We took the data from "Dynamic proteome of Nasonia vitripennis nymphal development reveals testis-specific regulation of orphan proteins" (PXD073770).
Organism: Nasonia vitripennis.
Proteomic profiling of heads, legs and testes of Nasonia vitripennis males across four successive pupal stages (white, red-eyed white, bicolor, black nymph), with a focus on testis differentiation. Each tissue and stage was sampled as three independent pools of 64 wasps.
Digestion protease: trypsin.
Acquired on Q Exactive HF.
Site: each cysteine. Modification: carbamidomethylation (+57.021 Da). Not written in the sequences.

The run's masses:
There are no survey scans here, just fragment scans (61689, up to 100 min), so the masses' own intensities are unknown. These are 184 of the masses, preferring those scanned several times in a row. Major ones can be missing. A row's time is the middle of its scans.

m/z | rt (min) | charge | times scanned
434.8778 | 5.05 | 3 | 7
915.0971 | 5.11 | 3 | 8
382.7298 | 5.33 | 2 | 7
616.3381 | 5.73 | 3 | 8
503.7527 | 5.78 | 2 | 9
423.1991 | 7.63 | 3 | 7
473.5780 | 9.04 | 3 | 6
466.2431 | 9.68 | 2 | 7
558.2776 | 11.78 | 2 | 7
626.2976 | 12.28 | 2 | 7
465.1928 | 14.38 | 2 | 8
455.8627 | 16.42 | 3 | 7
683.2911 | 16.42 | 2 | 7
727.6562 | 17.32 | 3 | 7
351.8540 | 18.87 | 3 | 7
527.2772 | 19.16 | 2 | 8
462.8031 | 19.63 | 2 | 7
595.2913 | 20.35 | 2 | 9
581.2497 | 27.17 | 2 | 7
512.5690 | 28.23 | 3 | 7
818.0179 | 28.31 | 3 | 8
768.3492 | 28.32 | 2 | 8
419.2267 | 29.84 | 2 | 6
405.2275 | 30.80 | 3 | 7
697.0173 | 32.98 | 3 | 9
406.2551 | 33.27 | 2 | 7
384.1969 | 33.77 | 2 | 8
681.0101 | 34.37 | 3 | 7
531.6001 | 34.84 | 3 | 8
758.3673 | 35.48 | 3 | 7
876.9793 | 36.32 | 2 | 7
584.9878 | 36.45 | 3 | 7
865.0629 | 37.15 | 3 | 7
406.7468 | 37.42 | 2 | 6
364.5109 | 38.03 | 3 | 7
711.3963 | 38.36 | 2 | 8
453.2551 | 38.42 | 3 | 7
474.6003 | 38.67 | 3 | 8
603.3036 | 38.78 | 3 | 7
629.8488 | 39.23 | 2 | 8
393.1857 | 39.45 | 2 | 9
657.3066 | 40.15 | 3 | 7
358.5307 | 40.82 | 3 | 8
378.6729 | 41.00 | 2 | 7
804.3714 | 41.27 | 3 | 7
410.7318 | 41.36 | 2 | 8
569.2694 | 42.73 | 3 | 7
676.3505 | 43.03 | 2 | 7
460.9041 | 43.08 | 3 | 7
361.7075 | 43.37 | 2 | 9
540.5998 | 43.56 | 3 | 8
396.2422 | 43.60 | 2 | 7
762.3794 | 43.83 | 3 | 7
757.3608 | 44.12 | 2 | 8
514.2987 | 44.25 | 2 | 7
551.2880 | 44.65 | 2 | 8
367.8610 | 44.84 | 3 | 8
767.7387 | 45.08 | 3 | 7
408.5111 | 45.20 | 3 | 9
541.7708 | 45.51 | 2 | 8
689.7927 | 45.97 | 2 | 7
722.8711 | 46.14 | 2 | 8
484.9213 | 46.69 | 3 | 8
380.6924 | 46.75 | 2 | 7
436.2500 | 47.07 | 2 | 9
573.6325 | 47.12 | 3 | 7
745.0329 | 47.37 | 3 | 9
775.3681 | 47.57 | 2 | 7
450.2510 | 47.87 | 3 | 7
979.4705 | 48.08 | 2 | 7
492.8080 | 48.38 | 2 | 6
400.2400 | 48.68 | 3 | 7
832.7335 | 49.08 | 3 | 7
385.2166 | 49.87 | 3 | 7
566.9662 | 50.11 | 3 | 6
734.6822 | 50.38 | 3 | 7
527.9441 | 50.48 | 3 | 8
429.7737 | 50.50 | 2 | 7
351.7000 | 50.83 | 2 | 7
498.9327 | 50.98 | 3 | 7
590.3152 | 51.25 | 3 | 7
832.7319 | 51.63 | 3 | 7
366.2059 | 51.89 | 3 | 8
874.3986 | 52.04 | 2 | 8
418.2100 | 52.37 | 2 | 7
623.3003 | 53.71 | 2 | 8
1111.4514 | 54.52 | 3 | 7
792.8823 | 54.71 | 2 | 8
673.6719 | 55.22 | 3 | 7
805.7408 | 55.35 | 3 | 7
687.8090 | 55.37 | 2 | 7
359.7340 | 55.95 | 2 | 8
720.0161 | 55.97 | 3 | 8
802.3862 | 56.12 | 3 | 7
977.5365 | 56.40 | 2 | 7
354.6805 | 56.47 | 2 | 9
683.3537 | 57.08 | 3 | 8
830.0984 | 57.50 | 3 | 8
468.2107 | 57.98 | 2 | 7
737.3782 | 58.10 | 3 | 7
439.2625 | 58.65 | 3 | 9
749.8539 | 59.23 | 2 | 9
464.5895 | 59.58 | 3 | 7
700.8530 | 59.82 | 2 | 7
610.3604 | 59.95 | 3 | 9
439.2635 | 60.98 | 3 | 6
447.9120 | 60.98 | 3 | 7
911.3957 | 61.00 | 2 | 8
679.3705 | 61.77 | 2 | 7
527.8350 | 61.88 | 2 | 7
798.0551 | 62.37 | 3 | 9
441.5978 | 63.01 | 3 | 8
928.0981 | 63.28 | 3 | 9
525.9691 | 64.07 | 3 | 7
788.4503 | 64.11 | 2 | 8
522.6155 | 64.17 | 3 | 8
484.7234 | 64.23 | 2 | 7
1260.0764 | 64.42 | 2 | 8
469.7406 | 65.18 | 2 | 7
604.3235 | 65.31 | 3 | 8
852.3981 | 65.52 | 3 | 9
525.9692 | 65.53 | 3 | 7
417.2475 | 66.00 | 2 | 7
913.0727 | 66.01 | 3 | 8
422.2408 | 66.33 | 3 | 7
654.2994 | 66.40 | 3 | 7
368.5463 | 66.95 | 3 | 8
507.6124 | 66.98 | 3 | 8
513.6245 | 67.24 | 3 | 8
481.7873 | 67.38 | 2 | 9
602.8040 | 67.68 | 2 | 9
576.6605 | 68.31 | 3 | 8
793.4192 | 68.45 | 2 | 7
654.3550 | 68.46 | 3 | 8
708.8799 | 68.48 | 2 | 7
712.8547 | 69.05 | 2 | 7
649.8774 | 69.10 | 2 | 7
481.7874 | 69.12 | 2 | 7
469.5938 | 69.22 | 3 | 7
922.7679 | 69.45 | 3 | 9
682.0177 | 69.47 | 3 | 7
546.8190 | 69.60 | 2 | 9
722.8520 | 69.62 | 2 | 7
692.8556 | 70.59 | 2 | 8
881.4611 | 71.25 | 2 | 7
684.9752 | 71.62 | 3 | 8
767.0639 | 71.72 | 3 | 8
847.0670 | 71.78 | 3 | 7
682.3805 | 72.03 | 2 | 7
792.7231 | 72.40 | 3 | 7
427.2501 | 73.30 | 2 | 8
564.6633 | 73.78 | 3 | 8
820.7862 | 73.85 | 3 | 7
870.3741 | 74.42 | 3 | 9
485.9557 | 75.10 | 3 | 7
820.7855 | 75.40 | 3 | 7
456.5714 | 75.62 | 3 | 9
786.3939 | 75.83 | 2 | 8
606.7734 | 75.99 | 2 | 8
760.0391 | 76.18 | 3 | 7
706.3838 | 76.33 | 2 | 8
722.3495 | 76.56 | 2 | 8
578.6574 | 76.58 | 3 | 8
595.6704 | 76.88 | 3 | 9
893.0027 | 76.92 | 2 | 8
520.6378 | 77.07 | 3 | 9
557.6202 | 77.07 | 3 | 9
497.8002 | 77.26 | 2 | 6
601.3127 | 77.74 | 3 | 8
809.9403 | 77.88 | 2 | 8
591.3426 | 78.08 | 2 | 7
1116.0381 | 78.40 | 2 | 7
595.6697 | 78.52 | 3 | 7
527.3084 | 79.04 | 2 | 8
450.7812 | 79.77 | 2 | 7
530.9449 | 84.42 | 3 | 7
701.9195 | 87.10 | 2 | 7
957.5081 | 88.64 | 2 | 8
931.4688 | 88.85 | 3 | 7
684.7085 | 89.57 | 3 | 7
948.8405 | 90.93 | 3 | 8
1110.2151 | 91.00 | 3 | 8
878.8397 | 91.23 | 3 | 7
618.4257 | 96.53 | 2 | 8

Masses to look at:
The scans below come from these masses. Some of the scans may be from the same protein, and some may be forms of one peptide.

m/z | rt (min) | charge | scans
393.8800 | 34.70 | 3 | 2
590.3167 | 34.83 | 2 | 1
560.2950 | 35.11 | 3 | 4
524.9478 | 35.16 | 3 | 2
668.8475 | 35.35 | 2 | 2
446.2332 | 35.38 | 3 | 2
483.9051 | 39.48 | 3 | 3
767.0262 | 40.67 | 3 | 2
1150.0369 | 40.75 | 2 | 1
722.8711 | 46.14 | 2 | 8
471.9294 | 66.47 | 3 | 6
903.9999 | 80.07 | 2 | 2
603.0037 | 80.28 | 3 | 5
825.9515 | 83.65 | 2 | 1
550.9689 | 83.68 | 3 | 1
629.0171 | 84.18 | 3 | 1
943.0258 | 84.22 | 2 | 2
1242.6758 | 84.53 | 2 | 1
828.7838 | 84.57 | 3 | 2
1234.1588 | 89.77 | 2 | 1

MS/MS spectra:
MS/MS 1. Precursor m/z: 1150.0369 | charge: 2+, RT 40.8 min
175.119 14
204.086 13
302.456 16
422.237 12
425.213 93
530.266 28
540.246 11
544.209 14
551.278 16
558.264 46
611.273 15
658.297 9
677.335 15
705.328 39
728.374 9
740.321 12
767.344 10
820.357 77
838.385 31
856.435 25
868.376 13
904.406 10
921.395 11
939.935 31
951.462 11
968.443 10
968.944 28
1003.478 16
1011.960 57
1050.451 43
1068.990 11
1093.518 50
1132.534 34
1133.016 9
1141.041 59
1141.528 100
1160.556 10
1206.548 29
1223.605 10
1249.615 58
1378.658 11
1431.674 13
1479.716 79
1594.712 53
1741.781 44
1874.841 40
Peak assignments: 175.119 y1 | 425.213 y3 | 540.246 y4 | 611.273 y5 | 740.321 y6 | 868.376 y7 | 1093.518 y9 | 1249.615 y11 | 1378.658 y12 | 1479.716 y13 | 1594.712 y14 | 1741.781 y15 | 939.935 y16^2 | 968.443 y17^2 | 1011.960 y18^2 | 558.264 b5 | 705.328 b6 | 820.357 b7 | 921.395 b8 | 1050.451 b9 | 1206.548 b11 | 1431.674 b13 | 1874.841 b17 | 1132.534 y10-18 | 677.335 a6 | 1141.041 parent-18^2 | 1141.528 parent-17^2
Peptide call: YLSGHFDTEVGPKQEADSYR
P(correct): 99%
Alternative assignments: none close
Protein: Enolase-phosphatase E1 (A0A7M7Q3N3)

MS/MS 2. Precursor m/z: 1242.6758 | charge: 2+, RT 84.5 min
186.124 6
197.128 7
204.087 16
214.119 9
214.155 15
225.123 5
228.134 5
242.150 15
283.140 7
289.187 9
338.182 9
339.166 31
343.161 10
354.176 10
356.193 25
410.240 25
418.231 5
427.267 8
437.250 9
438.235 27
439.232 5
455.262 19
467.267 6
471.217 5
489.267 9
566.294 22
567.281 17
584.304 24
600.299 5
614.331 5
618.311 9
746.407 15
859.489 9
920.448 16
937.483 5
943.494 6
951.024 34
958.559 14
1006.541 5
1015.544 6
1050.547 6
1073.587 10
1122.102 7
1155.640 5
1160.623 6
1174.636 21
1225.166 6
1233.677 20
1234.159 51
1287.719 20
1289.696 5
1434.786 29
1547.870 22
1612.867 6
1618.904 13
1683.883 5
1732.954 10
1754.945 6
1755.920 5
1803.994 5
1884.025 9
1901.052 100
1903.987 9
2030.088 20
Peak assignments: 289.187 y3 | 418.231 y4 | 489.267 y5 | 618.311 y6 | 746.407 y7 | 859.489 y8 | 958.559 y9 | 1073.587 y10 | 1174.636 y11 | 1287.719 y12 | 1434.786 y13 | 1547.870 y14 | 1618.904 y15 | 1732.954 y16 | 1803.994 y17 | 1901.052 y18 | 951.024 y18^2 | 2030.088 y19 | 1015.544 y19^2 | 1122.102 y21^2 | 242.150 b2 | 356.193 b3 | 455.262 b4 | 584.304 b5 | 937.483 b9 | 600.299 y6-18 | 1884.025 y18-17 | 1006.541 y19-18^2 | 225.123 b2-17 | 338.182 b3-18 | 339.166 b3-17 | 437.250 b4-18 | 438.235 b4-17 | 566.294 b5-18 | 567.281 b5-17 | 920.448 b9-17 | 1160.623 b22-18^2 | 214.155 a2 | 427.267 a4 | 1233.677 parent-18^2 | 1234.159 parent-17^2 | 186.124 internal NV-28 | 214.119 internal NV | 228.134 internal IN | 283.140 internal PAN | 343.161 internal NVE | 354.176 internal PANA | 614.331 internal PANALF
Peptide call: QINVEPANALFLTDVIKEAEAAK
P(correct): 99%
Alternative assignments: none close
Protein: Enolase-phosphatase E1 (A0A7M7Q3N3)

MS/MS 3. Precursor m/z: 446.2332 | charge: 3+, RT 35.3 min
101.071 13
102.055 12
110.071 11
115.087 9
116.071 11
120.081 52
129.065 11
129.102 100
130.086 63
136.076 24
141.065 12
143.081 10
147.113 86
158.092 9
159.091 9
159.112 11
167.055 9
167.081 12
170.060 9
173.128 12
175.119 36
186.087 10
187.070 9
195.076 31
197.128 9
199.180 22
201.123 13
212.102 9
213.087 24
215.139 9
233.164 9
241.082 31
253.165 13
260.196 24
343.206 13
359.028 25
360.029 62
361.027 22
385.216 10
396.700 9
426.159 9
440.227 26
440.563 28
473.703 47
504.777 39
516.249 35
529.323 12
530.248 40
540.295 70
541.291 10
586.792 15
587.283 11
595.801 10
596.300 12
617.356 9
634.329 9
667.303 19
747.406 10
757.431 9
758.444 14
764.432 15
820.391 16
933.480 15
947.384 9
Peak assignments: 147.113 y1 | 260.196 y2 | 504.777 y8^2 | 540.295 y9^2 | 129.102 y1-18 | 130.086 y1-17 | 596.300 y10-17^2 | 241.082 b2-17 | 426.159 b4-18 | 947.384 b8-17 | 473.703 b8-18^2 | 530.248 b9-18^2 | 586.792 b10-18^2 | 587.283 b10-17^2 | 101.071 a1 | 440.227 parent-18^3 | 187.070 internal AD | 102.055 immonium E | 136.076 immonium Y | 440.563 parent-18^3 iso1
Peptide call: QEADSYRNILK
P(correct): 90%
Alternative assignments: none close
Protein: Enolase-phosphatase E1 (A0A7M7Q3N3)

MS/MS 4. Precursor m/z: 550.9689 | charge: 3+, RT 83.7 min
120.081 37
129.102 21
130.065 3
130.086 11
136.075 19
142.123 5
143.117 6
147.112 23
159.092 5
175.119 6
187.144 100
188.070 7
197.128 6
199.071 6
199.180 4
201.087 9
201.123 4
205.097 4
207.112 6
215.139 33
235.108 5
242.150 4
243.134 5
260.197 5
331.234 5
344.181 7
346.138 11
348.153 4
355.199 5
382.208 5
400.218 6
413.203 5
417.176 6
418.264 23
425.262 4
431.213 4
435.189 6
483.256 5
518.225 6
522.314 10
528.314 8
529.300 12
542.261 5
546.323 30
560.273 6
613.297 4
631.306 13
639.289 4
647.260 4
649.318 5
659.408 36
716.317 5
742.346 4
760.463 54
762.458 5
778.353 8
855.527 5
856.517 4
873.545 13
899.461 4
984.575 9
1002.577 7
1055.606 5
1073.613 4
Peak assignments: 147.112 y1 | 260.197 y2 | 331.234 y3 | 418.264 y4 | 546.323 y5 | 659.408 y6 | 760.463 y7 | 873.545 y8 | 1002.577 y9 | 1073.613 y10 | 215.139 b2 | 344.181 b3 | 431.213 b4 | 649.318 b6 | 778.353 b7 | 129.102 y1-18 | 130.086 y1-17 | 201.123 y4-17^2 | 528.314 y5-18 | 529.300 y5-17 | 855.527 y8-18 | 856.517 y8-17 | 984.575 y9-18 | 1055.606 y10-18 | 197.128 b2-18 | 413.203 b4-18 | 560.273 b5-18 | 631.306 b6-18 | 187.144 a2 | 201.087 internal AE | 207.112 internal SF-28 | 235.108 internal SF | 242.150 internal LQ | 243.134 internal IE | 348.153 internal FAE | 400.218 internal LQSA | 435.189 internal ESFA | 120.081 immonium F
Peptide call: TIESFAELTLQSAIK
P(correct): 99%
Alternative assignments: none close
Protein: Enolase-phosphatase E1 (A0A7M7Q3N3)

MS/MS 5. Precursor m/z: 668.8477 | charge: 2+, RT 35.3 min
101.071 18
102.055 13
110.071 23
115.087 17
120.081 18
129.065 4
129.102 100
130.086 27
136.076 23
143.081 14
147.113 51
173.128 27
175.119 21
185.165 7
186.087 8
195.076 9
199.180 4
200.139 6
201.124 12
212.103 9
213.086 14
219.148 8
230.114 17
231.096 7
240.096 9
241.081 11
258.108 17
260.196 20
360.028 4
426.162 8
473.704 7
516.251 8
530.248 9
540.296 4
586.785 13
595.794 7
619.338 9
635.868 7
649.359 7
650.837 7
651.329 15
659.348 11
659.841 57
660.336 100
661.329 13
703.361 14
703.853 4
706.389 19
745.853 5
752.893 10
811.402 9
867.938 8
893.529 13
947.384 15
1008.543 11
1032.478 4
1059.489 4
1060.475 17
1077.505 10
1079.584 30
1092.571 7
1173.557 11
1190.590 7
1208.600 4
The same neutral mass as scan 3, at another charge and at about the same time. Shared peaks include that scan's y1, y2 and y9^2.
Peak assignments: 147.113 y1 | 260.196 y2 | 893.529 y7 | 1008.543 y8 | 1079.584 y9 | 540.296 y9^2 | 258.108 b2 | 1077.505 b9 | 1190.590 b10 | 595.794 b10^2 | 129.102 y1-18 | 130.086 y1-17 | 240.096 b2-18 | 241.081 b2-17 | 426.162 b4-18 | 947.384 b8-17 | 473.704 b8-18^2 | 1059.489 b9-18 | 1060.475 b9-17 | 530.248 b9-18^2 | 1173.557 b10-17 | 586.785 b10-18^2 | 101.071 a1 | 230.114 a2 | 659.841 parent-18^2 | 660.336 parent-17^2 | 102.055 immonium E | 136.076 immonium Y
Peptide call: QEADSYRNILK
P(correct): 99%
Alternative assignments: none close
Protein: Enolase-phosphatase E1 (A0A7M7Q3N3)

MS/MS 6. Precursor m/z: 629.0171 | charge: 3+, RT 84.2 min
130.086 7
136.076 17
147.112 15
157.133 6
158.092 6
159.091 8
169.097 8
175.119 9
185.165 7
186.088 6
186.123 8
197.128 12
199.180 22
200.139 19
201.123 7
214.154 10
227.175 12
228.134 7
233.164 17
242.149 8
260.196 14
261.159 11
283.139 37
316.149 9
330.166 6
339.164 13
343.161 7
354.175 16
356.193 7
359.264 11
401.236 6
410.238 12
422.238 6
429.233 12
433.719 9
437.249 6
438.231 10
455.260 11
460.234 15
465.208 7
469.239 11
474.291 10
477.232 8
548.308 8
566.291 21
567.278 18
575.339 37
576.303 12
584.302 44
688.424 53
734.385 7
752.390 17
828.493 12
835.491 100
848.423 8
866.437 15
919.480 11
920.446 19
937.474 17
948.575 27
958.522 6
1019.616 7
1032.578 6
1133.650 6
Relative to scan 2, the neutral mass is about 599.31 Da lighter. Recurring here: that scan's b2, b3, b4, b5 and b9. Shifted by that mass: that scan's y10 to 474.291 (y4 here), y11 to 575.339 (y5 here), y12 to 688.424 (y6 here), y13 to 835.491 (y7 here), y14 to 948.575 (y8 here).
Peak assignments: 147.112 y1 | 260.196 y2 | 359.264 y3 | 474.291 y4 | 575.339 y5 | 688.424 y6 | 835.491 y7 | 948.575 y8 | 1019.616 y9 | 1133.650 y10 | 242.149 b2 | 356.193 b3 | 455.260 b4 | 584.302 b5 | 752.390 b7 | 866.437 b8 | 937.474 b9 | 130.086 y1-17 | 339.164 b3-17 | 437.249 b4-18 | 438.231 b4-17 | 566.291 b5-18 | 567.278 b5-17 | 734.385 b7-18 | 848.423 b8-18 | 920.446 b9-17 | 214.154 a2 | 158.092 internal AN-28 | 169.097 internal PA | 186.088 internal AN | 200.139 internal IN-28 | 228.134 internal IN | 233.164 internal LF-28 | 261.159 internal LF | 283.139 internal PAN | 316.149 internal TDV | 330.166 internal LTD | 343.161 internal NVE | 354.175 internal PANA | 429.233 internal LTDV | 477.232 internal FLTD
Peptide call: QINVEPANALFLTDVIK
P(correct): 99%
Alternative assignments: none close
Protein: Enolase-phosphatase E1 (A0A7M7Q3N3)

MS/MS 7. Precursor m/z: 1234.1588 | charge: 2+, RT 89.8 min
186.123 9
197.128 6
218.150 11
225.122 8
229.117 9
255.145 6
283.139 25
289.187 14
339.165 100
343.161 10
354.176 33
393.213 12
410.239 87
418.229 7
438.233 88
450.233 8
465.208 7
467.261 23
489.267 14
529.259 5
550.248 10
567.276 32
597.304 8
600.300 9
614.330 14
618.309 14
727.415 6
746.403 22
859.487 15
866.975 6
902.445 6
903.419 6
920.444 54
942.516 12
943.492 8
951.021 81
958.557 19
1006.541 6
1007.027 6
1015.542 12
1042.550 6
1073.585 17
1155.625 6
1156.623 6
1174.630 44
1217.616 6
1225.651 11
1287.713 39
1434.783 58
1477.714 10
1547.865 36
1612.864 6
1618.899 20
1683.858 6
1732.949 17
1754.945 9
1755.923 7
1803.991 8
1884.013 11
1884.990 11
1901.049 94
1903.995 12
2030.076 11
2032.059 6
Relative to scan 2, the neutral mass is about 17.03 Da lighter. Shared peaks include scan 2's y14, y15, y16, y17, y18, y18^2, y19 and y19^2. Moved by the same mass: that scan's b2 to 225.122, b3 to 339.165, b4 to 438.233, b5 to 567.276, b9 to 920.444.
Peak assignments: 218.150 y2 | 289.187 y3 | 418.229 y4 | 489.267 y5 | 618.309 y6 | 746.403 y7 | 859.487 y8 | 958.557 y9 | 1073.585 y10 | 1174.630 y11 | 1287.713 y12 | 1434.783 y13 | 1547.865 y14 | 1618.899 y15 | 1732.949 y16 | 866.975 y16^2 | 1803.991 y17 | 1901.049 y18 | 951.021 y18^2 | 2030.076 y19 | 1015.542 y19^2 | 225.122 b2 | 339.165 b3 | 438.233 b4 | 567.276 b5 | 920.444 b9 | 600.300 y6-18 | 1156.623 y11-18 | 1884.013 y18-17 | 942.516 y18-17^2 | 1006.541 y19-18^2 | 1007.027 y19-17^2 | 550.248 b5-17 | 903.419 b9-17 | 2032.059 b19-18 | 197.128 a2 | 410.239 a4 | 1225.651 parent-17^2 | 229.117 internal VE | 283.139 internal PAN | 343.161 internal NVE | 354.176 internal PANA | 467.261 internal PANAL | 614.330 internal PANALF
Peptide call: [Gln->pyro-Glu]-QINVEPANALFLTDVIKEAEAAK
P(correct): 99%
Alternative assignments: none close
Protein: Enolase-phosphatase E1 (A0A7M7Q3N3)

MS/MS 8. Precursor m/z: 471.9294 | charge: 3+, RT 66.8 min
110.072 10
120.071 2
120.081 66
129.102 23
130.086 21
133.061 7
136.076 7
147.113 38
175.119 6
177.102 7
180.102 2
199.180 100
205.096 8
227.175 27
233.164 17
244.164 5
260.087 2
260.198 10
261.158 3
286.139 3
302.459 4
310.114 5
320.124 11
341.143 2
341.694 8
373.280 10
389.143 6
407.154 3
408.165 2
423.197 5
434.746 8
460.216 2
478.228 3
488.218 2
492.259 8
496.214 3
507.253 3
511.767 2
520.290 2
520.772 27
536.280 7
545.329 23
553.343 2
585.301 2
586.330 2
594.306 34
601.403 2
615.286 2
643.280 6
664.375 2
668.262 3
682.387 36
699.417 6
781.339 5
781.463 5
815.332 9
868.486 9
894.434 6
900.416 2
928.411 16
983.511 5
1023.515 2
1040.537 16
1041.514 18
Peak assignments: 147.113 y1 | 260.198 y2 | 373.280 y3 | 545.329 y5 | 682.387 y6 | 341.694 y6^2 | 781.463 y7 | 868.486 y8 | 434.746 y8^2 | 983.511 y9 | 492.259 y9^2 | 1040.537 y10 | 520.772 y10^2 | 594.306 y11^2 | 227.175 b2 | 129.102 y1-18 | 130.086 y1-17 | 664.375 y6-18 | 1023.515 y10-17 | 511.767 y10-18^2 | 585.301 y11-18^2 | 199.180 a2 | 177.102 internal FG-28 | 205.096 internal FG | 233.164 internal LF-28 | 260.087 internal GDS | 261.158 internal LF | 286.139 internal GDL | 310.114 internal HGD | 320.124 internal FGD | 407.154 internal FGDS | 423.197 internal HGDL | 110.072 immonium H | 120.081 immonium F
Peptide call: LLFGDSVHGDLLK
P(correct): 99%
Alternative assignments: none close
Protein: Enolase-phosphatase E1 (A0A7M7Q3N3)

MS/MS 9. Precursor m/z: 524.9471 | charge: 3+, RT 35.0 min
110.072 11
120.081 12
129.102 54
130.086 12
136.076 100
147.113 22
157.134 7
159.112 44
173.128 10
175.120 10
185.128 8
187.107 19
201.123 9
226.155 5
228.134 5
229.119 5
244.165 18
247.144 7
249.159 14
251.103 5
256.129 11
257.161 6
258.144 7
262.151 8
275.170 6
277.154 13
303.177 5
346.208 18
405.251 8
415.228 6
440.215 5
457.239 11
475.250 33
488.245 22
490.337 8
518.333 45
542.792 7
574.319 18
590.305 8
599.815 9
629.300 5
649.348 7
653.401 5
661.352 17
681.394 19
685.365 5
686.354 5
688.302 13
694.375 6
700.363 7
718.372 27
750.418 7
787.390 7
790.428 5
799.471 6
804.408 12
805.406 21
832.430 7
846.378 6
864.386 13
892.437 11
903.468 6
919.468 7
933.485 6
Peak assignments: 147.113 y1 | 275.170 y2 | 346.208 y3 | 475.250 y4 | 574.319 y5 | 661.352 y6 | 718.372 y7 | 805.406 y8 | 892.437 y9 | 405.251 b3 | 518.333 b4 | 681.394 b5 | 129.102 y1-18 | 130.086 y1-17 | 257.161 y2-18 | 258.144 y2-17 | 457.239 y4-18 | 700.363 y7-18 | 787.390 y8-18 | 750.418 b6-18 | 490.337 a4 | 653.401 a5 | 159.112 internal SV-28 | 187.107 internal SV | 201.123 internal VE-28 | 229.119 internal VE | 249.159 internal LY-28 | 251.103 internal YS | 277.154 internal LY | 440.215 internal YIY | 136.076 immonium Y
Peptide call: KLYIYSSGSVEAQK
P(correct): 99%
Alternative assignments: none close
Protein: Enolase-phosphatase E1 (A0A7M7Q3N3)

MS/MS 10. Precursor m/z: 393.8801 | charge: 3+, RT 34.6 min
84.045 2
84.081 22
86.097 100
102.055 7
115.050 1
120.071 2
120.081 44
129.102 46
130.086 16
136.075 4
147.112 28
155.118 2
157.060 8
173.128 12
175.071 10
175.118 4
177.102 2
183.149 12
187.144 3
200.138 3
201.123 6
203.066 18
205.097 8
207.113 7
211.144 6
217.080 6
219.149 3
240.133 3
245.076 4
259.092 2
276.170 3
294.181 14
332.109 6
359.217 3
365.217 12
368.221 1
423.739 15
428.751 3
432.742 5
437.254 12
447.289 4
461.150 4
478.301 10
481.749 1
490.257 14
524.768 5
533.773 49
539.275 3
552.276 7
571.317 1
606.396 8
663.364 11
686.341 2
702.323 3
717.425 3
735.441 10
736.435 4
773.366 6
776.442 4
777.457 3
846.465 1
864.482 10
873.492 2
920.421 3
Peak assignments: 147.112 y1 | 294.181 y2 | 365.217 y3 | 478.301 y4 | 606.396 y5 | 735.441 y6 | 368.221 y6^2 | 864.482 y7 | 432.742 y7^2 | 490.257 y8^2 | 533.773 y9^2 | 201.123 b2 | 702.323 b6 | 129.102 y1-18 | 130.086 y1-17 | 276.170 y2-18 | 717.425 y6-18 | 359.217 y6-18^2 | 846.465 y7-18 | 423.739 y7-18^2 | 481.749 y8-17^2 | 524.768 y9-18^2 | 173.128 a2 | 175.071 internal SD-28 | 203.066 internal SD | 217.080 internal DE-28 | 245.076 internal DE | 259.092 internal EE | 332.109 internal SDE | 461.150 internal SDEE | 84.045 immonium E-18 | 84.081 immonium K-17 | 86.097 immonium L/I | 102.055 immonium E | 120.081 immonium F
Peptide call: LSDEEKLAFK
P(correct): 99%
Alternative assignments: none close
Protein: Enolase-phosphatase E1 (A0A7M7Q3N3)

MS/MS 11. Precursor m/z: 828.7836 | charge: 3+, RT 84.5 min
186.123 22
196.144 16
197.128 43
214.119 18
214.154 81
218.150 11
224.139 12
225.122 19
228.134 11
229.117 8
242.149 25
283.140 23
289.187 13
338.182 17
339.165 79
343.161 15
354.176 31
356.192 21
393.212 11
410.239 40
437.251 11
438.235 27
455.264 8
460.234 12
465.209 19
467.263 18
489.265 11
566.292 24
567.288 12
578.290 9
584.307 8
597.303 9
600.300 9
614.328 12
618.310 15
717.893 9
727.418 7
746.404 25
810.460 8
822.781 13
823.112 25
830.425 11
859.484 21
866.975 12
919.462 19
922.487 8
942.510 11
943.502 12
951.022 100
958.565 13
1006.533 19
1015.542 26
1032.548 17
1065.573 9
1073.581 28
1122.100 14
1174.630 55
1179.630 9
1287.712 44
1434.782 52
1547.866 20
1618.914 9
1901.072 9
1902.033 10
Same neutral mass as scan 2, at another charge and at about the same time. Shared peaks include scan 2's y11, y12, y13, y14, y15, y18^2, y19^2 and y21^2.
Peak assignments: 218.150 y2 | 289.187 y3 | 489.265 y5 | 618.310 y6 | 746.404 y7 | 859.484 y8 | 958.565 y9 | 1073.581 y10 | 1174.630 y11 | 1287.712 y12 | 1434.782 y13 | 717.893 y13^2 | 1547.866 y14 | 1618.914 y15 | 866.975 y16^2 | 951.022 y18^2 | 1015.542 y19^2 | 1122.100 y21^2 | 242.149 b2 | 356.192 b3 | 455.264 b4 | 584.307 b5 | 600.300 y6-18 | 942.510 y18-17^2 | 1006.533 y19-18^2 | 224.139 b2-18 | 225.122 b2-17 | 338.182 b3-18 | 339.165 b3-17 | 437.251 b4-18 | 438.235 b4-17 | 566.292 b5-18 | 919.462 b9-18 | 1032.548 b10-18 | 214.154 a2 | 822.781 parent-18^3 | 823.112 parent-17^3 | 186.123 internal NV-28 | 214.119 internal NV | 228.134 internal IN | 229.117 internal VE | 283.140 internal PAN | 343.161 internal NVE | 354.176 internal PANA | 467.263 internal PANAL | 614.328 internal PANALF
Peptide call: QINVEPANALFLTDVIKEAEAAK
P(correct): 99%
Alternative assignments: none close
Protein: Enolase-phosphatase E1 (A0A7M7Q3N3)

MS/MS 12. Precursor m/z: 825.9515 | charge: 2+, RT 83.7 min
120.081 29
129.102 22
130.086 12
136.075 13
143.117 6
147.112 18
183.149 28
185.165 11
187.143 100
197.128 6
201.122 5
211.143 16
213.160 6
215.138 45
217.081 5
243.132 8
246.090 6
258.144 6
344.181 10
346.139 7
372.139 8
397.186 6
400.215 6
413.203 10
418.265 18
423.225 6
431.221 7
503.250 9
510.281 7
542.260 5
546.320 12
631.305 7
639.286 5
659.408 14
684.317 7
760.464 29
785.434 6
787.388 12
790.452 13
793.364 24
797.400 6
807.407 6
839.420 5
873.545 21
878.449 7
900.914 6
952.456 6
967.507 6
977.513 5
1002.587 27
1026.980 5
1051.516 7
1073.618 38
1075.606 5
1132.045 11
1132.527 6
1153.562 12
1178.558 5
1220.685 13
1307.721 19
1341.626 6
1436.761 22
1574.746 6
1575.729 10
Same neutral mass as scan 4, at another charge and at about the same time. The peaks in common include scan 4's y1, y4, y5, y6, y7, y8, y9 and y10.
Peak assignments: 147.112 y1 | 418.265 y4 | 546.320 y5 | 659.408 y6 | 760.464 y7 | 873.545 y8 | 1002.587 y9 | 1073.618 y10 | 1220.685 y11 | 1307.721 y12 | 1436.761 y13 | 215.138 b2 | 344.181 b3 | 129.102 y1-18 | 130.086 y1-17 | 197.128 b2-18 | 413.203 b4-18 | 631.305 b6-18 | 187.143 a2 | 217.081 internal ES | 243.132 internal IE | 120.081 immonium F
Peptide call: TIESFAELTLQSAIK
P(correct): 99%
Alternative assignments: none close
Protein: Enolase-phosphatase E1 (A0A7M7Q3N3)

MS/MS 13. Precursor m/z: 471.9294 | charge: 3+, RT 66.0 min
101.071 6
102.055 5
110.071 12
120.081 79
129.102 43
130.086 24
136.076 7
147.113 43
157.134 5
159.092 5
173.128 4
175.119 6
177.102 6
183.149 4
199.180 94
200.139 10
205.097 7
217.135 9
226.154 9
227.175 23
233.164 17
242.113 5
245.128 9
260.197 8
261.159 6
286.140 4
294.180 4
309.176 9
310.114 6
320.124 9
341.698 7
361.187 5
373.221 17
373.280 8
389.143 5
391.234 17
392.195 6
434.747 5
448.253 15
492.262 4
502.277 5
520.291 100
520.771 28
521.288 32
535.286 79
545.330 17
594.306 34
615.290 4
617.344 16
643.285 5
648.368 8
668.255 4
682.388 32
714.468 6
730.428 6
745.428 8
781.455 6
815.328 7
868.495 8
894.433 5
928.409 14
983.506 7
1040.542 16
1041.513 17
The same precursor as scan 8. The peaks in common include that scan's y7, y8, y8^2, y9, y9^2, y10, y10^2 and y11^2.
Peak assignments: 147.113 y1 | 260.197 y2 | 373.280 y3 | 545.330 y5 | 682.388 y6 | 341.698 y6^2 | 781.455 y7 | 391.234 y7^2 | 868.495 y8 | 434.747 y8^2 | 983.506 y9 | 492.262 y9^2 | 1040.542 y10 | 520.771 y10^2 | 594.306 y11^2 | 227.175 b2 | 129.102 y1-18 | 130.086 y1-17 | 199.180 a2 | 177.102 internal FG-28 | 205.097 internal FG | 233.164 internal LF-28 | 261.159 internal LF | 286.140 internal GDL | 310.114 internal HGD | 320.124 internal FGD | 110.071 immonium H | 120.081 immonium F
Peptide call: LLFGDSVHGDLLK
P(correct): 99%
Alternative assignments: none close
Protein: Enolase-phosphatase E1 (A0A7M7Q3N3)

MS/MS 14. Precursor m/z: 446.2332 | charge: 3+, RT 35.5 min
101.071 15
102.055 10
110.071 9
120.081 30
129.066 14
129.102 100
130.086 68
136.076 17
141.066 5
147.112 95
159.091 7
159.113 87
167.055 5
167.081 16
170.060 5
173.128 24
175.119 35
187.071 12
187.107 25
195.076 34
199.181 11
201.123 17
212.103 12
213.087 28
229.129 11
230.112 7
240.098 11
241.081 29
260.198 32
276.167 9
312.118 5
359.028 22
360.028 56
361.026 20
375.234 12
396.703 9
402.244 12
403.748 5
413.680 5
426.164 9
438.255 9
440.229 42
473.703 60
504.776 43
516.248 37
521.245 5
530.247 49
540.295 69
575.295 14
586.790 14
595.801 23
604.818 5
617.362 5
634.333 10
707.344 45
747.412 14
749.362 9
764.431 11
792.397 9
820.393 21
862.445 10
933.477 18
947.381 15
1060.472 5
Same precursor as scan 3 and at about the same time. The peaks in common include that scan's y1, y2, y8^2 and y9^2.
Peak assignments: 147.112 y1 | 260.198 y2 | 403.748 y6^2 | 504.776 y8^2 | 540.295 y9^2 | 604.818 y10^2 | 595.801 b10^2 | 129.102 y1-18 | 130.086 y1-17 | 438.255 y7-18^2 | 240.098 b2-18 | 241.081 b2-17 | 312.118 b3-17 | 426.164 b4-18 | 947.381 b8-17 | 473.703 b8-18^2 | 1060.472 b9-17 | 530.247 b9-18^2 | 586.790 b10-18^2 | 101.071 a1 | 230.112 a2 | 440.229 parent-18^3 | 187.071 internal AD | 521.245 internal SYRN | 102.055 immonium E | 136.076 immonium Y
Peptide call: QEADSYRNILK
P(correct): 99%
Alternative assignments: none close
Protein: Enolase-phosphatase E1 (A0A7M7Q3N3)

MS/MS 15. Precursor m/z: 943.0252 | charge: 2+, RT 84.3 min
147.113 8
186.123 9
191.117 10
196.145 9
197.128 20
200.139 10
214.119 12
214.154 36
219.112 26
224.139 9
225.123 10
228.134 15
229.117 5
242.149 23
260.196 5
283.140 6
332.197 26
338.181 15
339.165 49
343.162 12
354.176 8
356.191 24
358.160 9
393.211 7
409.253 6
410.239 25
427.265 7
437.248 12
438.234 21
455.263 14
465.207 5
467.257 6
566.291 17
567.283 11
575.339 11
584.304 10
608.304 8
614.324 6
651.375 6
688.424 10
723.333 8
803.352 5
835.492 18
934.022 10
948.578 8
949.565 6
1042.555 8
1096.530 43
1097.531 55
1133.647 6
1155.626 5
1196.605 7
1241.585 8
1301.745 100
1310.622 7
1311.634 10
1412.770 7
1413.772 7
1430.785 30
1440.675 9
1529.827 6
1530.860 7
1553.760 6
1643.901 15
The same neutral mass as scan 6, at another charge and at about the same time. Recurring here: that scan's b5, y1, y2, y5, y6, y7, y8 and y10.
Peak assignments: 147.113 y1 | 260.196 y2 | 575.339 y5 | 688.424 y6 | 835.492 y7 | 948.578 y8 | 1133.647 y10 | 1301.745 y12 | 651.375 y12^2 | 1430.785 y13 | 1643.901 y15 | 242.149 b2 | 356.191 b3 | 455.263 b4 | 584.304 b5 | 1412.770 y13-18 | 1413.772 y13-17 | 224.139 b2-18 | 225.123 b2-17 | 338.181 b3-18 | 339.165 b3-17 | 437.248 b4-18 | 438.234 b4-17 | 566.291 b5-18 | 567.283 b5-17 | 214.154 a2 | 427.265 a4 | 934.022 parent-18^2 | 186.123 internal NV-28 | 200.139 internal IN-28 | 214.119 internal NV | 228.134 internal IN | 229.117 internal VE | 283.140 internal PAN | 332.197 internal ALF | 343.162 internal NVE | 354.176 internal PANA | 467.257 internal PANAL | 614.324 internal PANALF
Peptide call: QINVEPANALFLTDVIK
P(correct): 99%
Alternative assignments: none close
Protein: Enolase-phosphatase E1 (A0A7M7Q3N3)

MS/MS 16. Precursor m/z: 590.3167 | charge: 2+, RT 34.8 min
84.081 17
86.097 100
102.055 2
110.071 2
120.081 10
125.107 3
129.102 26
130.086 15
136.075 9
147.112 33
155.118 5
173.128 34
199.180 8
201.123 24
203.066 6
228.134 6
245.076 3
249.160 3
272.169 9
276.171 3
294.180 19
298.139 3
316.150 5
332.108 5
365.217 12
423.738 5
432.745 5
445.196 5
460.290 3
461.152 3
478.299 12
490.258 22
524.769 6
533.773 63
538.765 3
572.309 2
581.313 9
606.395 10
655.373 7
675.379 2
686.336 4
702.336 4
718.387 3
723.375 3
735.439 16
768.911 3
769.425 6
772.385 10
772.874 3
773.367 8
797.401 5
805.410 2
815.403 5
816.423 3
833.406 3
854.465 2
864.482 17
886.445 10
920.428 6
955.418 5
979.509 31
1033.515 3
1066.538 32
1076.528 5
The same neutral mass as scan 10, at another charge and at about the same time. The peaks in common include scan 10's y3, y4, y5, y6, y7, y7^2, y8^2 and y9^2.
Peak assignments: 147.112 y1 | 294.180 y2 | 365.217 y3 | 478.299 y4 | 606.395 y5 | 735.439 y6 | 864.482 y7 | 432.745 y7^2 | 979.509 y8 | 490.258 y8^2 | 1066.538 y9 | 533.773 y9^2 | 201.123 b2 | 316.150 b3 | 445.196 b4 | 702.336 b6 | 815.403 b7 | 886.445 b8 | 1033.515 b9 | 129.102 y1-18 | 130.086 y1-17 | 276.171 y2-18 | 460.290 y4-18 | 423.738 y7-18^2 | 524.769 y9-18^2 | 298.139 b3-18 | 797.401 b7-18 | 173.128 a2 | 581.313 parent-18^2 | 203.066 internal SD | 245.076 internal DE | 332.108 internal SDE | 461.152 internal SDEE | 84.081 immonium K-17 | 86.097 immonium L/I | 102.055 immonium E | 120.081 immonium F
Peptide call: LSDEEKLAFK
P(correct): 99%
Alternative assignments: none close
Protein: Enolase-phosphatase E1 (A0A7M7Q3N3)

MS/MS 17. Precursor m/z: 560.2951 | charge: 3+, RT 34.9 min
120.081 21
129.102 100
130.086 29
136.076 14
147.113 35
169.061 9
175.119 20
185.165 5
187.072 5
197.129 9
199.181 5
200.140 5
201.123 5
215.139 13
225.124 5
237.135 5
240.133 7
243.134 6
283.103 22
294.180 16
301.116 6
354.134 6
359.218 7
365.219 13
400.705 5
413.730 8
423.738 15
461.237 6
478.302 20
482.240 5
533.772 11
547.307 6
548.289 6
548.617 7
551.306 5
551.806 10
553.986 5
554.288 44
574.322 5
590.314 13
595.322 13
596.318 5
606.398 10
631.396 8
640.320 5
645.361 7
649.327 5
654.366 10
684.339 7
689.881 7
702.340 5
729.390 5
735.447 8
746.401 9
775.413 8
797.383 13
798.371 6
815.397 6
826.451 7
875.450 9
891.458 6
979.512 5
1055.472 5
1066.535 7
Compared with scan 16, this peptide measures about 499.24 Da heavier. The peaks in common include scan 16's y2, y3, y4, y5, y6, y8, y9 and y9^2. Moved by the same mass: scan 16's b3 to 815.397 (b8 here).
Peak assignments: 147.113 y1 | 294.180 y2 | 365.219 y3 | 478.302 y4 | 606.398 y5 | 735.447 y6 | 979.512 y8 | 1066.535 y9 | 533.772 y9^2 | 590.314 y10^2 | 654.366 y11^2 | 689.881 y12^2 | 775.413 y14^2 | 187.072 b2 | 301.116 b3 | 815.397 b8 | 129.102 y1-18 | 130.086 y1-17 | 359.218 y6-18^2 | 423.738 y7-18^2 | 645.361 y11-18^2 | 169.061 b2-18 | 283.103 b3-18 | 354.134 b4-18 | 482.240 b5-18 | 595.322 b6-18 | 797.383 b8-18 | 798.371 b8-17 | 1055.472 b10-18 | 649.327 b12-17^2 | 684.339 b13-18^2 | 554.288 parent-18^3 | 200.140 internal AK | 201.123 internal LS | 120.081 immonium F
Peptide call: EGNAKLSDEEKLAFK
P(correct): 99%
Alternative assignments: none close
Protein: Enolase-phosphatase E1 (A0A7M7Q3N3)

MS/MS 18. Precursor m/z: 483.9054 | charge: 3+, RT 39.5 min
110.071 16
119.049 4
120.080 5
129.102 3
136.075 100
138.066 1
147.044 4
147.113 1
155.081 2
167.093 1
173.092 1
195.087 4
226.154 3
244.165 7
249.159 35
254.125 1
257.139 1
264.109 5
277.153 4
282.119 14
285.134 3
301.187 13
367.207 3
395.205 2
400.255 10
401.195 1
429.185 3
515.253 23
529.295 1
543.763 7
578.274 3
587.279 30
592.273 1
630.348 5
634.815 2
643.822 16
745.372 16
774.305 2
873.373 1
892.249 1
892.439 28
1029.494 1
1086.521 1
Against scan 1, this peptide measures about 849.36 Da lighter. Moved by the same mass, divided by the ion's charge: that scan's y11 to 400.255 (y4 here), y12 to 529.295 (y5 here), y13 to 630.348 (y6 here), y16^2 to 515.253 (y9^2 here), y17^2 to 543.763 (y10^2 here).
Peak assignments: 147.113 y1 | 244.165 y2 | 301.187 y3 | 400.255 y4 | 529.295 y5 | 630.348 y6 | 745.372 y7 | 892.439 y8 | 1029.494 y9 | 515.253 y9^2 | 1086.521 y10 | 543.763 y10^2 | 587.279 y11^2 | 643.822 y12^2 | 277.153 b2 | 129.102 y1-18 | 226.154 y2-18 | 578.274 y11-18^2 | 634.815 y12-18^2 | 249.159 a2 | 155.081 internal GP | 167.093 internal GH-28 | 195.087 internal GH | 257.139 internal HF-28 | 264.109 internal SGH-18 | 282.119 internal SGH | 285.134 internal HF | 395.205 internal LSGH | 429.185 internal SGHF | 110.071 immonium H | 120.080 immonium F | 136.075 immonium Y
Peptide call: YLSGHFDTEVGPK
P(correct): 99%
Alternative assignments: none close
Protein: Enolase-phosphatase E1 (A0A7M7Q3N3)

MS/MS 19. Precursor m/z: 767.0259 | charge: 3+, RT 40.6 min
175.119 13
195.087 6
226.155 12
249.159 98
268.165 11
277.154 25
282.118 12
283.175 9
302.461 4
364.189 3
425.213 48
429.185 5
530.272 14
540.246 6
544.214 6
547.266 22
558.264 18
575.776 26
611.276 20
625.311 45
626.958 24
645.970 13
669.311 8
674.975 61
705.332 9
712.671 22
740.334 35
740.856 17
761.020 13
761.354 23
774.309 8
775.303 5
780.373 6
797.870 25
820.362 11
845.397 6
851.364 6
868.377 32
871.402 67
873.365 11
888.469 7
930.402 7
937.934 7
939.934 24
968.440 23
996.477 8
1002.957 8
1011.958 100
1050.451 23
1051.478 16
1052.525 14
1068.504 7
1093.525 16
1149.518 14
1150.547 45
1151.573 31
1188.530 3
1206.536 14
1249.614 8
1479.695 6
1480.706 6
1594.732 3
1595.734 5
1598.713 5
Same neutral mass as scan 1, in a different charge state and at about the same time. Shared peaks include that scan's y7, y9, y11, y13, y14, y16^2, y17^2 and y18^2.
Peak assignments: 175.119 y1 | 425.213 y3 | 540.246 y4 | 611.276 y5 | 868.377 y7 | 996.477 y8 | 1093.525 y9 | 547.266 y9^2 | 1150.547 y10 | 575.776 y10^2 | 1249.614 y11 | 625.311 y11^2 | 1479.695 y13 | 1594.732 y14 | 797.870 y14^2 | 871.402 y15^2 | 939.934 y16^2 | 968.440 y17^2 | 1011.958 y18^2 | 674.975 y18^3 | 1068.504 y19^2 | 712.671 y19^3 | 277.154 b2 | 364.189 b3 | 558.264 b5 | 705.332 b6 | 820.362 b7 | 1050.451 b9 | 1149.518 b10 | 1206.536 b11 | 780.373 b14^2 | 937.934 b17^2 | 1002.957 y18-18^2 | 1188.530 b11-18 | 249.159 a2 | 530.272 a5 | 761.020 parent-18^3 | 761.354 parent-17^3 | 195.087 internal GH | 226.155 internal PK | 282.118 internal SGH | 283.175 internal GPK | 429.185 internal SGHF | 1480.706 y13 iso1 | 1595.734 y14 iso1
Peptide call: YLSGHFDTEVGPKQEADSYR
P(correct): 99%
Alternative assignments: none close
Protein: Enolase-phosphatase E1 (A0A7M7Q3N3)

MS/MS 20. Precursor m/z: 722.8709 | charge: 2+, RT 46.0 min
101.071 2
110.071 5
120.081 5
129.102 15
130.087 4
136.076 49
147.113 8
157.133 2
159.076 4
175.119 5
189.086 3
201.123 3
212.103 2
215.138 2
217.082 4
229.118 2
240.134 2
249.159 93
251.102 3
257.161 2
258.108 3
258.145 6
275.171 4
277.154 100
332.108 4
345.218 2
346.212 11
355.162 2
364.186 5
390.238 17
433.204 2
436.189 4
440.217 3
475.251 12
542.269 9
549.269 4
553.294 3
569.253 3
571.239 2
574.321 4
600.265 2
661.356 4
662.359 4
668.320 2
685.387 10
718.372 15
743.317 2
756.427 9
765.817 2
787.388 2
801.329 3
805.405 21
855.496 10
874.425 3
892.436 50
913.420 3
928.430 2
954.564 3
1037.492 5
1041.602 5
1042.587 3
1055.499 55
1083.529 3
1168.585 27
Compared with scan 9, the neutral mass is about 128.09 Da lighter. Recurring here: that scan's y2, y3, y4, y5, y6, y7, y8 and y9. Shifted by that mass: that scan's b3 to 277.154 (b2 here), b4 to 390.238 (b3 here).
Peak assignments: 147.113 y1 | 275.171 y2 | 346.212 y3 | 475.251 y4 | 574.321 y5 | 661.356 y6 | 718.372 y7 | 805.405 y8 | 892.436 y9 | 1055.499 y10 | 1168.585 y11 | 277.154 b2 | 390.238 b3 | 129.102 y1-18 | 130.087 y1-17 | 257.161 y2-18 | 258.145 y2-17 | 787.388 y8-18 | 874.425 y9-18 | 1037.492 y10-18 | 249.159 a2 | 201.123 internal VE-28 | 229.118 internal VE | 251.102 internal YS | 364.186 internal IYS | 440.217 internal YIY | 101.071 immonium Q | 136.076 immonium Y
Peptide call: LYIYSSGSVEAQK
P(correct): 99%
Alternative assignments: none close
Protein: Enolase-phosphatase E1 (A0A7M7Q3N3)

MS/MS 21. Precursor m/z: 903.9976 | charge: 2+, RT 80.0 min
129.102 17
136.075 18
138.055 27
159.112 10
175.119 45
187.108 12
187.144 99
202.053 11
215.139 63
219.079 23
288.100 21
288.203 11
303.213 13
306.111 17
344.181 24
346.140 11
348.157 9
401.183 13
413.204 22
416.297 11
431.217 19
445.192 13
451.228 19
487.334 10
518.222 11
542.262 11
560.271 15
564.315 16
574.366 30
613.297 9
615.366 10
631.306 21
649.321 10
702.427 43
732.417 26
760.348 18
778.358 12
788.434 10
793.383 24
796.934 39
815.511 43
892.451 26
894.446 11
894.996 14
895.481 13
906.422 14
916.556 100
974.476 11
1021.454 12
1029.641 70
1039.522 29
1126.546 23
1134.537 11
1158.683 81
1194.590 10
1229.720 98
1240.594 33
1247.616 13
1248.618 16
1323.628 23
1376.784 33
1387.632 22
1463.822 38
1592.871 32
Compared with scan 12, the neutral mass is about 156.09 Da heavier. Recurring here: scan 12's b2 and b3. Moved by the same mass: scan 12's y1 to 303.213 (y2 here), y4 to 574.366 (y5 here), y5 to 702.427 (y6 here), y6 to 815.511 (y7 here), y7 to 916.556 (y8 here).
Peak assignments: 175.119 y1 | 303.213 y2 | 416.297 y3 | 487.334 y4 | 574.366 y5 | 702.427 y6 | 815.511 y7 | 916.556 y8 | 1029.641 y9 | 1158.683 y10 | 1229.720 y11 | 615.366 y11^2 | 1376.784 y12 | 1463.822 y13 | 732.417 y13^2 | 1592.871 y14 | 796.934 y14^2 | 215.139 b2 | 344.181 b3 | 431.217 b4 | 649.321 b6 | 778.358 b7 | 413.204 b4-18 | 560.271 b5-18 | 631.306 b6-18 | 760.348 b7-18 | 974.476 b9-18 | 187.144 a2 | 894.996 parent-18^2 | 895.481 parent-17^2 | 348.157 internal FAE
Peptide call: TIESFAELTLQSAIKR
P(correct): 99%
Alternative assignments: none close
Protein: Enolase-phosphatase E1 (A0A7M7Q3N3)
Probably mixed in: AM[Oxidation]SIM[Oxidation]NSFVNDIFER (2+), giving 219.079 b2 | 306.111 b3 | 451.228 y3 | 564.315 y4 | 793.383 y6 | 892.451 y7 | 1039.522 y8 | 1126.546 y9 | 1240.594 y10 | 1387.632 y11

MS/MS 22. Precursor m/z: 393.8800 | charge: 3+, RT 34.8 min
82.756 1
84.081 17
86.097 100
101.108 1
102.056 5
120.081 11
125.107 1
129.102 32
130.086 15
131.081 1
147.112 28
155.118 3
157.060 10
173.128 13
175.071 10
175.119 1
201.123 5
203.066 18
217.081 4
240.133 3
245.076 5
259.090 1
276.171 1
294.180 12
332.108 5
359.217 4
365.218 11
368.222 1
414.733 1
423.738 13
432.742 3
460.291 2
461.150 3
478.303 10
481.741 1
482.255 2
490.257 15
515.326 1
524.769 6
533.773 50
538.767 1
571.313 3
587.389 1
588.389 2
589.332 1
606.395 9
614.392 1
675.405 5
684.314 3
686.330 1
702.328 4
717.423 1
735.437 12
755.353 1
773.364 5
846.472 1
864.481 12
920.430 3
The same precursor as scan 10 and at about the same time. Recurring here: that scan's y4, y5, y6, y6^2, y7, y7^2, y8^2 and y9^2.
Peak assignments: 147.112 y1 | 294.180 y2 | 365.218 y3 | 478.303 y4 | 606.395 y5 | 735.437 y6 | 368.222 y6^2 | 864.481 y7 | 432.742 y7^2 | 490.257 y8^2 | 533.773 y9^2 | 201.123 b2 | 702.328 b6 | 129.102 y1-18 | 130.086 y1-17 | 276.171 y2-18 | 460.291 y4-18 | 717.423 y6-18 | 359.217 y6-18^2 | 846.472 y7-18 | 423.738 y7-18^2 | 481.741 y8-17^2 | 524.769 y9-18^2 | 684.314 b6-18 | 173.128 a2 | 175.071 internal SD-28 | 203.066 internal SD | 217.081 internal DE-28 | 245.076 internal DE | 259.090 internal EE | 332.108 internal SDE | 461.150 internal SDEE | 84.081 immonium K-17 | 86.097 immonium L/I | 101.108 immonium K | 102.056 immonium E | 120.081 immonium F
Peptide call: LSDEEKLAFK
P(correct): 99%
Alternative assignments: none close
Protein: Enolase-phosphatase E1 (A0A7M7Q3N3)

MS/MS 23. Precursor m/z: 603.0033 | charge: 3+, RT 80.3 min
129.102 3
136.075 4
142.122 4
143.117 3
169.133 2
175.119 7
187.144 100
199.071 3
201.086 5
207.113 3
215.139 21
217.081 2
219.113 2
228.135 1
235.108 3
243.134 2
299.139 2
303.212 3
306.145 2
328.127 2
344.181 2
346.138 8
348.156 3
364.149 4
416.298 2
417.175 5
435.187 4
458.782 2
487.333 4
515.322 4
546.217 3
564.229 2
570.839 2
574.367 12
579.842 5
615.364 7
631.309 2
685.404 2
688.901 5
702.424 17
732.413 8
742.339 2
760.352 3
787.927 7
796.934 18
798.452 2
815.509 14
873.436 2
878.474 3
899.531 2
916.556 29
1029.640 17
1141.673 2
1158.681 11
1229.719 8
The same neutral mass as scan 21, at another charge and at about the same time. The peaks in common include scan 21's y7, y8, y9, y10, y11, y11^2, y13^2 and y14^2.
Peak assignments: 175.119 y1 | 303.212 y2 | 416.298 y3 | 487.333 y4 | 574.367 y5 | 702.424 y6 | 815.509 y7 | 916.556 y8 | 458.782 y8^2 | 1029.640 y9 | 515.322 y9^2 | 1158.681 y10 | 579.842 y10^2 | 1229.719 y11 | 615.364 y11^2 | 688.901 y12^2 | 732.413 y13^2 | 796.934 y14^2 | 215.139 b2 | 344.181 b3 | 685.404 y6-17 | 899.531 y8-17 | 570.839 y10-18^2 | 787.927 y14-18^2 | 631.309 b6-18 | 760.352 b7-18 | 873.436 b8-18 | 187.144 a2 | 199.071 internal ES-18 | 201.086 internal AE | 207.113 internal SF-28 | 217.081 internal ES | 219.113 internal FA | 235.108 internal SF | 243.134 internal IE | 306.145 internal SFA | 346.138 internal ESF-18 | 348.156 internal FAE | 364.149 internal ESF | 435.187 internal ESFA
Peptide call: TIESFAELTLQSAIKR
P(correct): 99%
Alternative assignments: none close
Protein: Enolase-phosphatase E1 (A0A7M7Q3N3)

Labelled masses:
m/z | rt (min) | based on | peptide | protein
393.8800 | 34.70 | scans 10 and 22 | LSDEEKLAFK | Enolase-phosphatase E1 (A0A7M7Q3N3)
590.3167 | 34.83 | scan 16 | LSDEEKLAFK | Enolase-phosphatase E1 (A0A7M7Q3N3)
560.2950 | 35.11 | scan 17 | EGNAKLSDEEKLAFK | Enolase-phosphatase E1 (A0A7M7Q3N3)
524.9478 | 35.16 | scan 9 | KLYIYSSGSVEAQK | Enolase-phosphatase E1 (A0A7M7Q3N3)
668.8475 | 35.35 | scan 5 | QEADSYRNILK | Enolase-phosphatase E1 (A0A7M7Q3N3)
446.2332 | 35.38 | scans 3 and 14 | QEADSYRNILK | Enolase-phosphatase E1 (A0A7M7Q3N3)
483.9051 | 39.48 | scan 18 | YLSGHFDTEVGPK | Enolase-phosphatase E1 (A0A7M7Q3N3)
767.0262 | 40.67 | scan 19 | YLSGHFDTEVGPKQEADSYR | Enolase-phosphatase E1 (A0A7M7Q3N3)
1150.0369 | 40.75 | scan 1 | YLSGHFDTEVGPKQEADSYR | Enolase-phosphatase E1 (A0A7M7Q3N3)
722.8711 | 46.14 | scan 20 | LYIYSSGSVEAQK | Enolase-phosphatase E1 (A0A7M7Q3N3)
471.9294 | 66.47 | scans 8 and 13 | LLFGDSVHGDLLK | Enolase-phosphatase E1 (A0A7M7Q3N3)
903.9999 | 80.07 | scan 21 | TIESFAELTLQSAIKR | Enolase-phosphatase E1 (A0A7M7Q3N3)
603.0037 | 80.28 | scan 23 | TIESFAELTLQSAIKR | Enolase-phosphatase E1 (A0A7M7Q3N3)
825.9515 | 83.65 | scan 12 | TIESFAELTLQSAIK | Enolase-phosphatase E1 (A0A7M7Q3N3)
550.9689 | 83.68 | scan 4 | TIESFAELTLQSAIK | Enolase-phosphatase E1 (A0A7M7Q3N3)
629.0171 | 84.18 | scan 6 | QINVEPANALFLTDVIK | Enolase-phosphatase E1 (A0A7M7Q3N3)
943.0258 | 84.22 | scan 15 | QINVEPANALFLTDVIK | Enolase-phosphatase E1 (A0A7M7Q3N3)
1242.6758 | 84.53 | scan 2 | QINVEPANALFLTDVIKEAEAAK | Enolase-phosphatase E1 (A0A7M7Q3N3)
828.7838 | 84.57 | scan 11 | QINVEPANALFLTDVIKEAEAAK | Enolase-phosphatase E1 (A0A7M7Q3N3)
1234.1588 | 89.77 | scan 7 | [Gln->pyro-Glu]-QINVEPANALFLTDVIKEAEAAK | Enolase-phosphatase E1 (A0A7M7Q3N3)

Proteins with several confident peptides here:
- Scans 1, 2, 3, 4, 5, 6, 7, 8, 9, 10, 11, 12, 13, 14, 15, 16, 17, 18, 19, 20, 21, 22 and 23: 12 peptides of Enolase-phosphatase E1 (A0A7M7Q3N3). These scans cover residues 148-221 and 233-263 of its 639 residues.